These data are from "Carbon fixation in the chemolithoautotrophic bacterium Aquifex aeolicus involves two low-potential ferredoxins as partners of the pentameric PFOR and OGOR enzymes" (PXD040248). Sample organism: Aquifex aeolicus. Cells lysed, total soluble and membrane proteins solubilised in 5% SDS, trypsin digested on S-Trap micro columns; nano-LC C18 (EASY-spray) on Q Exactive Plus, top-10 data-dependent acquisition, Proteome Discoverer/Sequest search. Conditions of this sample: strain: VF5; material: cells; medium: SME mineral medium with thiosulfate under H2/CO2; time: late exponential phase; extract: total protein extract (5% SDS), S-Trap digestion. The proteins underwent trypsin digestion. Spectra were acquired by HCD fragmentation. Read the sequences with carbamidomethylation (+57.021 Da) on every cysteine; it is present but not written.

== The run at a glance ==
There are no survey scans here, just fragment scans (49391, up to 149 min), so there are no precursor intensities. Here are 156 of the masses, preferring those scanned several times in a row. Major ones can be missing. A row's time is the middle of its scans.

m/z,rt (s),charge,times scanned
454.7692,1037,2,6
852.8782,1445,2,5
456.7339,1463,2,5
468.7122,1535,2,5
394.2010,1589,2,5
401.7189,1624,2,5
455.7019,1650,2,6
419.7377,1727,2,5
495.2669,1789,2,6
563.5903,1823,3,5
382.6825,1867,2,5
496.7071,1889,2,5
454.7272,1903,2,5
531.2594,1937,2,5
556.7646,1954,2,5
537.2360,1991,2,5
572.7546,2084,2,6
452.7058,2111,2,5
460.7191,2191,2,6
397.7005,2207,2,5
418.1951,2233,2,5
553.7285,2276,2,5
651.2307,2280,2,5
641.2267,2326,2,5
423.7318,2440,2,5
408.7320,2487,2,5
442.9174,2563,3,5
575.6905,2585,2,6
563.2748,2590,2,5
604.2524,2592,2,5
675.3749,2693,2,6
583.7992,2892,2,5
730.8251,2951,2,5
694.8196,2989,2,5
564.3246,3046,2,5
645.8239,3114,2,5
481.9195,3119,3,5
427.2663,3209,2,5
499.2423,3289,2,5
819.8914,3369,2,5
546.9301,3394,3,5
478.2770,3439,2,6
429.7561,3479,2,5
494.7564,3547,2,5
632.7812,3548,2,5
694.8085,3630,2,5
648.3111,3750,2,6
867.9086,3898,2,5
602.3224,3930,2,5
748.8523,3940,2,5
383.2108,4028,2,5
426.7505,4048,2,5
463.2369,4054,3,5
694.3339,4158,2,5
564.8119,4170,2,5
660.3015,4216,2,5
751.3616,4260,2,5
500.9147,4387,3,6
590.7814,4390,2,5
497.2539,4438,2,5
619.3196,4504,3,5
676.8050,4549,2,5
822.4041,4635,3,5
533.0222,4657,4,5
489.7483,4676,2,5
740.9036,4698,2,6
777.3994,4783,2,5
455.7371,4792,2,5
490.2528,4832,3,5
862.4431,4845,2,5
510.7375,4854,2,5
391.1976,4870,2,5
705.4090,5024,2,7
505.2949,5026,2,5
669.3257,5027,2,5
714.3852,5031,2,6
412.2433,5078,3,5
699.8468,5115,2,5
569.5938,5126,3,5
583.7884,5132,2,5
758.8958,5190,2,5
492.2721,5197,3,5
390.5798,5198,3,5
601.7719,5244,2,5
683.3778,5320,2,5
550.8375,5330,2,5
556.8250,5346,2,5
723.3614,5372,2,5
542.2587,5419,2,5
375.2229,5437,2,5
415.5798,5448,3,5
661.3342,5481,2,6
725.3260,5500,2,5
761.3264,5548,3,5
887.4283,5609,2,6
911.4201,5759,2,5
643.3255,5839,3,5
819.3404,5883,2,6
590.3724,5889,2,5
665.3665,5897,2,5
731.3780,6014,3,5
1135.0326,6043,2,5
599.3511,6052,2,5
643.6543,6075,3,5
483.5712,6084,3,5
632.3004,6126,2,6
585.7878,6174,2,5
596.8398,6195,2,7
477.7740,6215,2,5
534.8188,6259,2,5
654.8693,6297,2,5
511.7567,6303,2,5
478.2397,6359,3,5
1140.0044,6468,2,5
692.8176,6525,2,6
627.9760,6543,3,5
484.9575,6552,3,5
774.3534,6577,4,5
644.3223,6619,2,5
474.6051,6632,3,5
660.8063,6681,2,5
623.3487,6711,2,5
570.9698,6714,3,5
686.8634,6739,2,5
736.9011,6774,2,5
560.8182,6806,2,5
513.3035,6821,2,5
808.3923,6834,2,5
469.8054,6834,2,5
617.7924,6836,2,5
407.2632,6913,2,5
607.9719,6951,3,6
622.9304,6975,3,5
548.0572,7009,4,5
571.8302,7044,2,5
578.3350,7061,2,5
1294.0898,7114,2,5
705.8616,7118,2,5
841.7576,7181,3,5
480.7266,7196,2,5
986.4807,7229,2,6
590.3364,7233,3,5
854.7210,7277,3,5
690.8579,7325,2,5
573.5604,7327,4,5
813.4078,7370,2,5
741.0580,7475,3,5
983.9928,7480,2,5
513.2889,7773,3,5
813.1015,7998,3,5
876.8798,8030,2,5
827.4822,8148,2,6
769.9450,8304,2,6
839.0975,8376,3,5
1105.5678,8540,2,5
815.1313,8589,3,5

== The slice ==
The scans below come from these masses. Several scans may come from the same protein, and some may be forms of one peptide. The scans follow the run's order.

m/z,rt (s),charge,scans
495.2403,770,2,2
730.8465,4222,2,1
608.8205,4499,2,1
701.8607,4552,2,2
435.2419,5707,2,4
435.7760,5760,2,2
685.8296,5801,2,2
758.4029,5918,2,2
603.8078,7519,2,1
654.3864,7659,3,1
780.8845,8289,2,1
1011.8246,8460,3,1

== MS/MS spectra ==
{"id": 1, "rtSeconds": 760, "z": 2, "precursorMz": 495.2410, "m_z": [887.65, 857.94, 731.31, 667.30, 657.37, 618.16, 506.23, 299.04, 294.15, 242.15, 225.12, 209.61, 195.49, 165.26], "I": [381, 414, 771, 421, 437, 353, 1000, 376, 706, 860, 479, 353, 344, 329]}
Candidates: {"LQQNPDM(ox)K": "strong, 90%"}
From: sulfiredoxin (aq_499, O66789)
Labelled peaks: 225.12 b2-NH3+ | 242.15 b2+ | 294.15 y2+ | 506.23 y4+ | 731.31 y6-NH3+

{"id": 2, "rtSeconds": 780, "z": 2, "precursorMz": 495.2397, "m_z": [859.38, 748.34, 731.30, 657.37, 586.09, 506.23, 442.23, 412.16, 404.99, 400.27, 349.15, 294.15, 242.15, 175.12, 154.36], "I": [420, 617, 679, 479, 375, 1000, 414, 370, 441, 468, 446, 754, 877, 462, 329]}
The same precursor as scan 1 and at about the same time. The peaks in common include that scan's b2+, y2+ and y4+.
Candidates: {"LQQNPDM(ox)K": "strong, 90%"}
From: sulfiredoxin (aq_499, O66789)
Labelled peaks: 242.15 b2+ | 294.15 y2+ | 442.23 y4-CH4SO+ | 506.23 y4+ | 731.30 y6-NH3+ | 748.34 y6+

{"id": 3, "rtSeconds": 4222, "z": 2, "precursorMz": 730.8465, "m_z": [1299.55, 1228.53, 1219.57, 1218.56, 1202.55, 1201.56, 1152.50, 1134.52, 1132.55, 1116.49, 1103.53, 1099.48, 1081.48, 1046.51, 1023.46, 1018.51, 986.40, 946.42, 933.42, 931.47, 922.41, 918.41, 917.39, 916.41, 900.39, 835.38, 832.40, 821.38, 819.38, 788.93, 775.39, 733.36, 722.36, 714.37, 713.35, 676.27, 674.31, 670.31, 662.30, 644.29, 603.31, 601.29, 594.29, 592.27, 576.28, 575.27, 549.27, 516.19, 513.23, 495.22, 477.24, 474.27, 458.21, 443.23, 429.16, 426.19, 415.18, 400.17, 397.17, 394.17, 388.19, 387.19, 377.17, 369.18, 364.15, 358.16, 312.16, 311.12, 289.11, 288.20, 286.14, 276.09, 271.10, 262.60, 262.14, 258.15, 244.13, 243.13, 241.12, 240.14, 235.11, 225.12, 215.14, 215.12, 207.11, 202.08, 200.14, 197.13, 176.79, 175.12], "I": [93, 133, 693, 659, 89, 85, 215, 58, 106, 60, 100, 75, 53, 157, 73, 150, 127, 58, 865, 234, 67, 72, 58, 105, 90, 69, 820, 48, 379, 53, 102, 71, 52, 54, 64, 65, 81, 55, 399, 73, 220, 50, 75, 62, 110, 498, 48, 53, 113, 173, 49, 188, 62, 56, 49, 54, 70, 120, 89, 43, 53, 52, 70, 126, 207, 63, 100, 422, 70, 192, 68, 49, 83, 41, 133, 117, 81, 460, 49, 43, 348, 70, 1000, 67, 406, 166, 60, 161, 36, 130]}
Candidates: no confident match
Part of the spectrum fits: ELSNSVGLSPTDDK, 2+, precursor 731.36. Ions: 243.13 b2+ | 262.14 y2+ | 377.17 y3+ | 575.27 y5+ | 662.30 y6+ | 775.39 y7+ | 832.40 y8+ | 931.47 y9+ | 1018.51 y10+ | 1132.55 y11+

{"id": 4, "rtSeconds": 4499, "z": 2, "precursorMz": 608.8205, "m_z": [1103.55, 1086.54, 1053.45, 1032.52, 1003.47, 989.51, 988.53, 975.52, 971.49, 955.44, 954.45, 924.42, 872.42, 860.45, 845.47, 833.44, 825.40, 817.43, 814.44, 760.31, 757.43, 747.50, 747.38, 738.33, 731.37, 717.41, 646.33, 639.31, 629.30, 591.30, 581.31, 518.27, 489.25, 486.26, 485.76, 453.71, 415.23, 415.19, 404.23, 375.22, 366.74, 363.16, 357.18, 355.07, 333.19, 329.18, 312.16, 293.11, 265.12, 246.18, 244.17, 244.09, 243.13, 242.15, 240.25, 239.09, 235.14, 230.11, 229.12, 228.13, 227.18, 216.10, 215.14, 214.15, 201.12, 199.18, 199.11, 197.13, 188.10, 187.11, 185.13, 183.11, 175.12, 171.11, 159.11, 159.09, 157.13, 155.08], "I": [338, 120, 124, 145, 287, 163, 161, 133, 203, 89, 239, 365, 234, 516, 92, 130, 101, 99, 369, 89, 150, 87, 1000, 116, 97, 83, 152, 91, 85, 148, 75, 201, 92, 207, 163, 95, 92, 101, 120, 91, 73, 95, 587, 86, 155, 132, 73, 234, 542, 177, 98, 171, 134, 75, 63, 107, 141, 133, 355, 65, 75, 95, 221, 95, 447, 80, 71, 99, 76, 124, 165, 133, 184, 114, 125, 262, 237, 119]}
Candidates: {"IDQITQNAWK": "very strong, 99%"}
From: NADH dehydrogenase I chain H (nuoH3, O67385)
Labelled peaks: 159.09 immonium W | 201.12 a2+ | 229.12 b2+ | 329.18 a3+ | 333.19 y2+ | 357.18 b3+ | 404.23 y3+ | 485.76 y8-H2O++ | 486.26 y8-NH3++ | 518.27 y4+ | 629.30 y5-NH3+ | 646.33 y5+ | 747.38 y6+ | 860.45 y7+ | 971.49 y8-NH3+ | 988.53 y8+ | 1086.54 y9-NH3+ | 1103.55 y9+

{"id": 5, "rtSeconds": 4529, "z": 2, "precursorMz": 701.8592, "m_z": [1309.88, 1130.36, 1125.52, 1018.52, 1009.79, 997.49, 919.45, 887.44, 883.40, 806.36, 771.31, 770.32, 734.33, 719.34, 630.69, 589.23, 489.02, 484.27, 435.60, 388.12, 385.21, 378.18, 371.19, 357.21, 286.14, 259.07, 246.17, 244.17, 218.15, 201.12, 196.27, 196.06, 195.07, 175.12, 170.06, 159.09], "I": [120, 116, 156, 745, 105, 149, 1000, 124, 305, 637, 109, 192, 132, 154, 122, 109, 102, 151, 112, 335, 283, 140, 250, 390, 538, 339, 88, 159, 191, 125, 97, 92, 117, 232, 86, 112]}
Candidates: {"LGDVVISQDTAER": "very strong, 99%"}
From: Endoribonuclease YbeY (ybeY, O67367)
Labelled peaks: 175.12 y1+ | 201.12 int. IS | 286.14 b3+ | 357.21 a4+ | 371.19 int. GDVV | 385.21 b4+ | 484.27 b5+ | 719.34 y6+ | 806.36 y7+ | 919.45 y8+ | 1018.52 y9+

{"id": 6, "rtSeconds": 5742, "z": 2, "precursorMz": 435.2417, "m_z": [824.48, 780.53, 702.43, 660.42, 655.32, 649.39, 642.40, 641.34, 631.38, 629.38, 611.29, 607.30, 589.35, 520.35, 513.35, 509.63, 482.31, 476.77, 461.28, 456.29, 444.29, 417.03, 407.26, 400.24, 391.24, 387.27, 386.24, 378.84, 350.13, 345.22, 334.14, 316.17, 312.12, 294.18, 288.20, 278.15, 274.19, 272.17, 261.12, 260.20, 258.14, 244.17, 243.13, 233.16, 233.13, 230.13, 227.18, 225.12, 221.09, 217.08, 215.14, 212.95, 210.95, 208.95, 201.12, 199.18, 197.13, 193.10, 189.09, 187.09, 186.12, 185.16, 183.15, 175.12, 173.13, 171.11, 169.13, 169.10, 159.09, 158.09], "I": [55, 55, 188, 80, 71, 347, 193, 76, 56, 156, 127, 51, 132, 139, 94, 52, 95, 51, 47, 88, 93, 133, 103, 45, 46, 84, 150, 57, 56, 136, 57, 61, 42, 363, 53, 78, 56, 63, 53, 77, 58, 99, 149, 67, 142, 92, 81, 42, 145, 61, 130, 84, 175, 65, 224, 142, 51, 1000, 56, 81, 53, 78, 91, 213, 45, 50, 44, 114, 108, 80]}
Candidates: {"GYEIIFK": "strong, 90%"}
From: sulfiredoxin (aq_499, O66789)
Labelled peaks: 193.10 a2+ | 221.09 b2+ | 294.18 y2+ | 350.13 b3+ | 407.26 y3+ | 520.35 y4+ | 631.38 y5-H2O+ | 649.39 y5+

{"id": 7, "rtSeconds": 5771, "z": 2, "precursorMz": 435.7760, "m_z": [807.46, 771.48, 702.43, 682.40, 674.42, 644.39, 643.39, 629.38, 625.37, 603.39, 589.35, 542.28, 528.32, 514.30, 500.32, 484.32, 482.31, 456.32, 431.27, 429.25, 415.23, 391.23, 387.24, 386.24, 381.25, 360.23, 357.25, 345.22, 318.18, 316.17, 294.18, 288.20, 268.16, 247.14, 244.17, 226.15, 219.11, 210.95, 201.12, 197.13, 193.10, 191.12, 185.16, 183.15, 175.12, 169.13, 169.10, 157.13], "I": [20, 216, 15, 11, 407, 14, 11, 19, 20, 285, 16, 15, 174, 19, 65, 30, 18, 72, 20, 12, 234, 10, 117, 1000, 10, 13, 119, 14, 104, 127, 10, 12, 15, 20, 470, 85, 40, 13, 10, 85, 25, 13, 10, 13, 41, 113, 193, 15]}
Candidates: {"VPAFVLPK": "very strong, 99%"}
From: sulfiredoxin (aq_499, O66789)
Labelled peaks: 169.10 int. PA | 169.13 a2+ | 191.12 int. AF-CO | 197.13 b2+ | 219.11 int. AF | 226.15 y2-H2O+ | 244.17 y2+ | 247.14 int. FV | 268.16 b3+ | 316.17 int. PAF | 318.18 int. AFV | 357.25 y3+ | 360.23 int. FVL | 386.24 y7++ | 387.24 a4+ | 415.23 b4+ | 431.27 int. AFVL | 456.32 y4+ | 514.30 b5+ | 528.32 int. PAFVL | 603.39 y5+ | 625.37 int. PAFVLP | 674.42 y6+ | 771.48 y7+

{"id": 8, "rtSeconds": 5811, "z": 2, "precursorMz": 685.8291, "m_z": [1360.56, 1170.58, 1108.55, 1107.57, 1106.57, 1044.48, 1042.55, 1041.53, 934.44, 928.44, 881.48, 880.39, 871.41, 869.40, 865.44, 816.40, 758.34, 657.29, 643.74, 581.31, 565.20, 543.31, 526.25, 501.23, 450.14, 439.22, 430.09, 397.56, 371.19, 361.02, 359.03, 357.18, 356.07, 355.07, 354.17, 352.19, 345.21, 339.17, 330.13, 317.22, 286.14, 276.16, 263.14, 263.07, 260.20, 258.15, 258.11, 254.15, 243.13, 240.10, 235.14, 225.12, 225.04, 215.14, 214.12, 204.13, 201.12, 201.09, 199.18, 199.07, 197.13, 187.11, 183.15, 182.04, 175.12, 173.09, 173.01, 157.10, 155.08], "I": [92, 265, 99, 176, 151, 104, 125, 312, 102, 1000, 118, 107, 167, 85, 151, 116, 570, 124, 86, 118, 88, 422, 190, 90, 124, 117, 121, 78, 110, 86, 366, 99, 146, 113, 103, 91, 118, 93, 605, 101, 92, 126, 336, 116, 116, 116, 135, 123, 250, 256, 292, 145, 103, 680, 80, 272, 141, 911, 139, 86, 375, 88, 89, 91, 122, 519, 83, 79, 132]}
Candidates: {"AEELGITMSYEK": "very strong, 99%"}
From: sulfiredoxin (aq_499, O66789)
Labelled peaks: 173.09 a2+ | 201.09 b2+ | 258.15 y2-H2O+ | 276.16 y2+ | 330.13 b3+ | 439.22 y3+ | 526.25 y4+ | 657.29 y5+ | 758.34 y6+ | 928.44 y8+ | 1041.53 y9+ | 1170.58 y10+

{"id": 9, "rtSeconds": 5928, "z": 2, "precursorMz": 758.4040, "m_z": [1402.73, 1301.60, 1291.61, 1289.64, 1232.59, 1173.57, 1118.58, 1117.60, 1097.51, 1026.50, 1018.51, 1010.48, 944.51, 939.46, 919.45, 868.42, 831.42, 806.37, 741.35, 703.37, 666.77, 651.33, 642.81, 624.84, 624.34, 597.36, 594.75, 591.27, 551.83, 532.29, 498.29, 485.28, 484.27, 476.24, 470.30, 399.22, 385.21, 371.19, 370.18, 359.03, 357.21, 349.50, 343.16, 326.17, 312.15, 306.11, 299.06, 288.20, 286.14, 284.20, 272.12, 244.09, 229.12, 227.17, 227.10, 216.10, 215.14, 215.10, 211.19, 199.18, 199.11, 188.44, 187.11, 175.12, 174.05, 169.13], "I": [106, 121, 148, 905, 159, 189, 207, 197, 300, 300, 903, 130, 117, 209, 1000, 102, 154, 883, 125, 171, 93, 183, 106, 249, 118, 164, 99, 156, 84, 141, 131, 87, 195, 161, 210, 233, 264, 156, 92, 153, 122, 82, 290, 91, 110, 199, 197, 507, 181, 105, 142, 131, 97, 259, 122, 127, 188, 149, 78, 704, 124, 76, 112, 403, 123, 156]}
Compared with scan 5, the neutral mass is about 113.09 Da heavier. Recurring here: that scan's y1+, y7+, y8+ and y9+. Shifted by that mass: that scan's b3+ to 399.22 (b4+ here), b4+ to 498.29 (b5+ here), b5+ to 597.36 (b6+ here).
Candidates: {"ILGDVVISQDTAER": "very strong, 99%"}
From: Endoribonuclease YbeY (ybeY, O67367)
Labelled peaks: 175.12 y1+ | 187.11 int. DV-CO | 199.18 a2+ | 215.10 int. DV | 216.10 int. SQ | 227.17 b2+ | 244.09 int. QD | 272.12 int. GDV | 284.20 b3+ | 286.14 int. LGD | 371.19 int. GDVV | 385.21 int. LGDV | 399.22 b4+ | 470.30 a5+ | 476.24 y4+ | 498.29 b5+ | 591.27 y5+ | 597.36 b6+ | 806.37 y7+ | 919.45 y8+ | 1018.51 y9+ | 1117.60 y10+ | 1232.59 y11+ | 1289.64 y12+ | 1402.73 y13+

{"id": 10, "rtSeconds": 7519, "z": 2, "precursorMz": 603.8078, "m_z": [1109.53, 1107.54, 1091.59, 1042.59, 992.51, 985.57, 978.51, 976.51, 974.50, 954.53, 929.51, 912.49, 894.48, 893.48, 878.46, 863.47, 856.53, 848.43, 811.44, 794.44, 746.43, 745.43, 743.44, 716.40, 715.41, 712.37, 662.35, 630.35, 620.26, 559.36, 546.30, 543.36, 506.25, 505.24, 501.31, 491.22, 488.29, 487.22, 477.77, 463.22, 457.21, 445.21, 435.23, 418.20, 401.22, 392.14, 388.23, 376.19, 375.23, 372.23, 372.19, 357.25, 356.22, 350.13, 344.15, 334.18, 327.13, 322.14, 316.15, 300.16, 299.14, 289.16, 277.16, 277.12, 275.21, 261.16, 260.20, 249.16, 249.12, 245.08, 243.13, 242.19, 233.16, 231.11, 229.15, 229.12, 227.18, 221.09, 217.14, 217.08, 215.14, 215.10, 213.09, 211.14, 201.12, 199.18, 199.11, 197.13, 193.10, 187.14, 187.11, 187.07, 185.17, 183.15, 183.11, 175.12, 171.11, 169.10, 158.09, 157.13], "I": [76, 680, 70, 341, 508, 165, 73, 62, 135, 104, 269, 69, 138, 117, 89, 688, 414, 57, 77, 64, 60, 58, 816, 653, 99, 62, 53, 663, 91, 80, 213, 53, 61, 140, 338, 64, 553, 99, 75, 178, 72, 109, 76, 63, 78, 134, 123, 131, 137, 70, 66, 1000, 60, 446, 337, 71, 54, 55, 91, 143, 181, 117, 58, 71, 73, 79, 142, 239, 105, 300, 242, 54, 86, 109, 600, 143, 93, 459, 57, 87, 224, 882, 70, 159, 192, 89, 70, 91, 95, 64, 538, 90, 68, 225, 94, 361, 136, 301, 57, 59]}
Candidates: {"VDEFLDMPLK": "very strong, 99%"}
From: sulfiredoxin (aq_499, O66789)
Labelled peaks: 187.11 a2+ | 215.10 b2+ | 242.19 y2-H2O+ | 260.20 y2+ | 316.15 a3+ | 344.15 b3+ | 357.25 y3+ | 376.19 int. FLD | 457.21 int. LDMP | 463.22 a4+ | 488.29 y4+ | 491.22 b4+ | 716.40 y6+ | 863.47 y7+ | 974.50 y8-H2O+ | 992.51 y8+ | 1107.54 y9+

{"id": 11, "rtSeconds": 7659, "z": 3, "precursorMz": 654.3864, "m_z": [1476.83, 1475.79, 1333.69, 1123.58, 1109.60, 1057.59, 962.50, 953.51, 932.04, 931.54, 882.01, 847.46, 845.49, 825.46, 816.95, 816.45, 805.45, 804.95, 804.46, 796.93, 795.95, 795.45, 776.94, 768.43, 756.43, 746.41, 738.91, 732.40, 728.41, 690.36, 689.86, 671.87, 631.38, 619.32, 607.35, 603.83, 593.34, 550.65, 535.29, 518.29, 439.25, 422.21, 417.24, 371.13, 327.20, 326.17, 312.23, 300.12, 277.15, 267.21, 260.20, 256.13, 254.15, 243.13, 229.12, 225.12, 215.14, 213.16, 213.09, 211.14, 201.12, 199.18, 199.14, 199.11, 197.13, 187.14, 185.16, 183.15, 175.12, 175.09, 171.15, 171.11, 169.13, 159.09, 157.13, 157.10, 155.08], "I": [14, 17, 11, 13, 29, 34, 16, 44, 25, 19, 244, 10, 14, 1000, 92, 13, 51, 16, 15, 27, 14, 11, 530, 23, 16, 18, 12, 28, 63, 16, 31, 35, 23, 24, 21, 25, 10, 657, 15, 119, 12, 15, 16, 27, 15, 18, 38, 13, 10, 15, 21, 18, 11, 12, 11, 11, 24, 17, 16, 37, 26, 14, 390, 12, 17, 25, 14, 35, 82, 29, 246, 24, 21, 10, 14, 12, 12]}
Candidates: {"VVIPPIERPLSETLIER": "very strong, 98%"}
From: sulfiredoxin (aq_499, O66789)
Labelled peaks: 171.15 a2+ | 175.12 y1+ | 183.15 int. IP-CO | 185.16 int. VI-CO | 187.14 int. TL-CO | 197.13 int. TL-H2O | 199.14 b2+ | 201.12 int. LS | 211.14 int. IP | 213.16 int. VI | 215.14 int. TL | 225.12 int. IE-H2O | 243.13 int. IE | 312.23 b3+ | 417.24 y3+ | 550.65 y14+++ | 593.34 int. PPIER | 607.35 y10++ | 631.38 y5+ | 671.87 y11++ | 728.41 y12++ | 768.43 y13-NH3++ | 776.94 y13++ | 816.45 y14-H2O++ | 816.95 y14-NH3++ | 825.46 y14++ | 882.01 y15++ | 931.54 y16++ | 932.04 y16++ isotope | 1057.59 y9+

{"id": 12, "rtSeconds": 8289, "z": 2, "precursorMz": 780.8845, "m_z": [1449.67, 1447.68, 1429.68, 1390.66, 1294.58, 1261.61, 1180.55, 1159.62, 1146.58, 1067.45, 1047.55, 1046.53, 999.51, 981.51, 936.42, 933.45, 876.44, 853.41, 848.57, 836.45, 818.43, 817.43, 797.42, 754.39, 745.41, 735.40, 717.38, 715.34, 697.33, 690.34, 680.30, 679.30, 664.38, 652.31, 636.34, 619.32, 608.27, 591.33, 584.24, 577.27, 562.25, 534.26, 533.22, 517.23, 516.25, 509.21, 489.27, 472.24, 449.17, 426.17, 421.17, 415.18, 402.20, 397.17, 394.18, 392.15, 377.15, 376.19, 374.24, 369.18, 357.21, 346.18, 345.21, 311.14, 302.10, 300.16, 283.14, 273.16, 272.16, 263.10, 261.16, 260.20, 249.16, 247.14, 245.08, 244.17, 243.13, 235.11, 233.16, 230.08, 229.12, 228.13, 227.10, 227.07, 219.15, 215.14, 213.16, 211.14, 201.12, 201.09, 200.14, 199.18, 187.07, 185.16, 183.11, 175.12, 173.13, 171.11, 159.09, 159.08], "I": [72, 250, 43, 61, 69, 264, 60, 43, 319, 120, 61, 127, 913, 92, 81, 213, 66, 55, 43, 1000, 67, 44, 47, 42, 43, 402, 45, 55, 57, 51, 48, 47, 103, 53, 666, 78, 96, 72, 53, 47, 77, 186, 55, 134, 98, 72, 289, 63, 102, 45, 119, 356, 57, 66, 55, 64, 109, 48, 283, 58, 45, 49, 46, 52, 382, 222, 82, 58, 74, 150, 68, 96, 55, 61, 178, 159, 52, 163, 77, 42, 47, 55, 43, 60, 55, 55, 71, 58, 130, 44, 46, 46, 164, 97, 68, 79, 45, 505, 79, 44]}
Candidates: {"LGEDFYTVFDNLK": "very strong, 99%"}
From: sulfiredoxin (aq_499, O66789)
Labelled peaks: 159.08 int. GE-CO | 171.11 b2+ | 173.13 int. TV-CO | 183.11 int. TV-H2O | 187.07 int. GE | 200.14 int. NL-CO | 201.12 int. TV | 219.15 int. VF-CO | 227.07 int. ED-H2O | 228.13 int. NL | 230.08 int. DN | 235.11 int. DF-CO | 245.08 int. ED | 247.14 int. VF | 260.20 y2+ | 263.10 int. DF | 272.16 a3+ | 283.14 int. FY-CO | 300.16 b3+ | 302.10 int. GED | 311.14 int. FY | 357.21 y3-NH3+ | 374.24 y3+ | 377.15 int. FDN | 392.15 int. EDF | 397.17 b4-H2O+ | 415.18 b4+ | 426.17 int. DFY | 449.17 int. GEDF | 472.24 y4-NH3+ | 489.27 y4+ | 534.26 a5+ | 562.25 b5+ | 619.32 y5-NH3+ | 636.34 y5+ | 715.34 y12-H2O++ | 735.40 y6+ | 818.43 y7-H2O+ | 836.45 y7+ | 981.51 y8-H2O+ | 999.51 y8+ | 1146.58 y9+ | 1261.61 y10+ | 1390.66 y11+ | 1447.68 y12+

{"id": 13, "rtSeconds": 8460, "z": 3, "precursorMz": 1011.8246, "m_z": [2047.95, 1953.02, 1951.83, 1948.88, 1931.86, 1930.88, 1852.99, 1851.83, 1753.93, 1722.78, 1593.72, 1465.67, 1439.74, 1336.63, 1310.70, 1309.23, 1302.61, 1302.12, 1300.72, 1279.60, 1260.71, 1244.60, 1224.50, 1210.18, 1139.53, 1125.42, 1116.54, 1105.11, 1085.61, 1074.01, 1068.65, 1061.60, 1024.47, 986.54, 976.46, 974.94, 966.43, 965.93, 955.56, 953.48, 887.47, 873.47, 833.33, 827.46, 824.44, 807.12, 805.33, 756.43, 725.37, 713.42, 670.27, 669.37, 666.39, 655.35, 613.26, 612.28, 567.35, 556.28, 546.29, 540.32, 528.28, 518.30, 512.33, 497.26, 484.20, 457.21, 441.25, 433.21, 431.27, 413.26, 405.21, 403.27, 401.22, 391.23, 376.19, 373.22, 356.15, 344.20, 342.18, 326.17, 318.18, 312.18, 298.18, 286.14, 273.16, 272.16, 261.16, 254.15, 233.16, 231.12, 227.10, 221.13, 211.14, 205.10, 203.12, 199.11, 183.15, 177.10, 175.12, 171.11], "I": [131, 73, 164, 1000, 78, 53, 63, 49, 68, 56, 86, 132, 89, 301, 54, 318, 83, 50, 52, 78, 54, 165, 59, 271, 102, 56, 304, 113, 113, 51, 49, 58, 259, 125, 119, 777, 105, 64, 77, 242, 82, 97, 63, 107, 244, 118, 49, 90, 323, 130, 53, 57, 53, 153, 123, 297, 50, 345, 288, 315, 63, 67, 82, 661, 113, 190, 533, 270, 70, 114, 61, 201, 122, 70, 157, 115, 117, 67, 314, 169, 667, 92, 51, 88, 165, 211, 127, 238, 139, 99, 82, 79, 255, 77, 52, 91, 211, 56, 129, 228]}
Candidates: {"LGFIDPIMVVPEEQEGYYEVIDGQHR": "very strong, 99%"}
From: sulfiredoxin (aq_499, O66789)
Labelled peaks: 171.11 b2+ | 175.12 y1+ | 177.10 int. GF-CO | 183.15 int. PI-CO | 199.11 int. PE-CO | 203.12 int. MV-CO | 205.10 int. GF | 211.14 int. PI | 227.10 int. PE | 231.12 int. MV | 286.14 int. IDG | 312.18 y2+ | 318.18 b3+ | 326.17 int. IDP | 342.18 int. PIM | 344.20 int. IMV | 356.15 int. PEE | 376.19 int. FID | 403.27 a4+ | 413.26 b4-H2O+ | 431.27 b4+ | 433.21 int. GFID | 441.25 int. PIMV | 457.21 int. DPIM | 484.20 int. PEEQ | 497.26 y4+ | 518.30 a5+ | 528.28 b5-H2O+ | 540.32 int. PIMVV | 546.29 b5+ | 612.28 y5+ | 670.27 int. PEEQEG | 725.37 y6+ | 756.43 b7+ | 824.44 y7+ | 887.47 b8+ | 953.48 y8+ | 965.93 y16-H2O++ | 966.43 y16-NH3++ | 974.94 y16++ | 986.54 b9+ | 1024.47 y17++ | 1074.01 y18++ | 1085.61 b10+ | 1116.54 y9+ | 1139.53 y19++ | 1244.60 y21++ | 1279.60 y10+ | 1336.63 y11+ | 1465.67 y12+ | 1593.72 y13+ | 1722.78 y14+ | 1851.83 y15+ | 1948.88 y16+ | 2047.95 y17+
Probably mixed in: VATFPTPLSGIVVDVNEEVIKNPELINK, 3+, precursor 1012.56. Ions: 261.16 y2+ | 272.16 b3+ | 713.42 y6+ | 827.46 b8+ | 955.56 y8+ | 1068.65 y9+ | 1753.93 y15+ | 1852.99 y16+

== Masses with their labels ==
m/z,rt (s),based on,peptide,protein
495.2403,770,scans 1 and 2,LQQNPDM(ox)K,sulfiredoxin (O66789)
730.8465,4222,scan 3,unknown,-
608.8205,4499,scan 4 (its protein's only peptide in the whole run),IDQITQNAWK,nuoH3 (rests on one peptide)
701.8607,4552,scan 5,LGDVVISQDTAER,ybeY
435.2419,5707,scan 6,GYEIIFK,sulfiredoxin (O66789)
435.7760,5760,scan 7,VPAFVLPK,sulfiredoxin (O66789)
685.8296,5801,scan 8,AEELGITMSYEK,sulfiredoxin (O66789)
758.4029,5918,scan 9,ILGDVVISQDTAER,ybeY
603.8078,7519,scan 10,VDEFLDMPLK,sulfiredoxin (O66789)
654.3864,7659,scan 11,VVIPPIERPLSETLIER,sulfiredoxin (O66789)
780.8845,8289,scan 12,LGEDFYTVFDNLK,sulfiredoxin (O66789)
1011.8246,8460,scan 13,LGFIDPIMVVPEEQEGYYEVIDGQHR,sulfiredoxin (O66789)

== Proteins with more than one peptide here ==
- Scans 1, 2, 6, 7, 8, 10, 11, 12 and 13: 8 peptides of sulfiredoxin (aq_499, O66789). These scans cover residues 14-20, 27-43, 51-76, 88-95, 127-134, 174-183, 207-218 and 237-249 of its 266 residues.
- Scans 5 and 9: 2 peptides of Endoribonuclease YbeY (ybeY, O67367). These scans cover residues 83-96 of its 150 residues.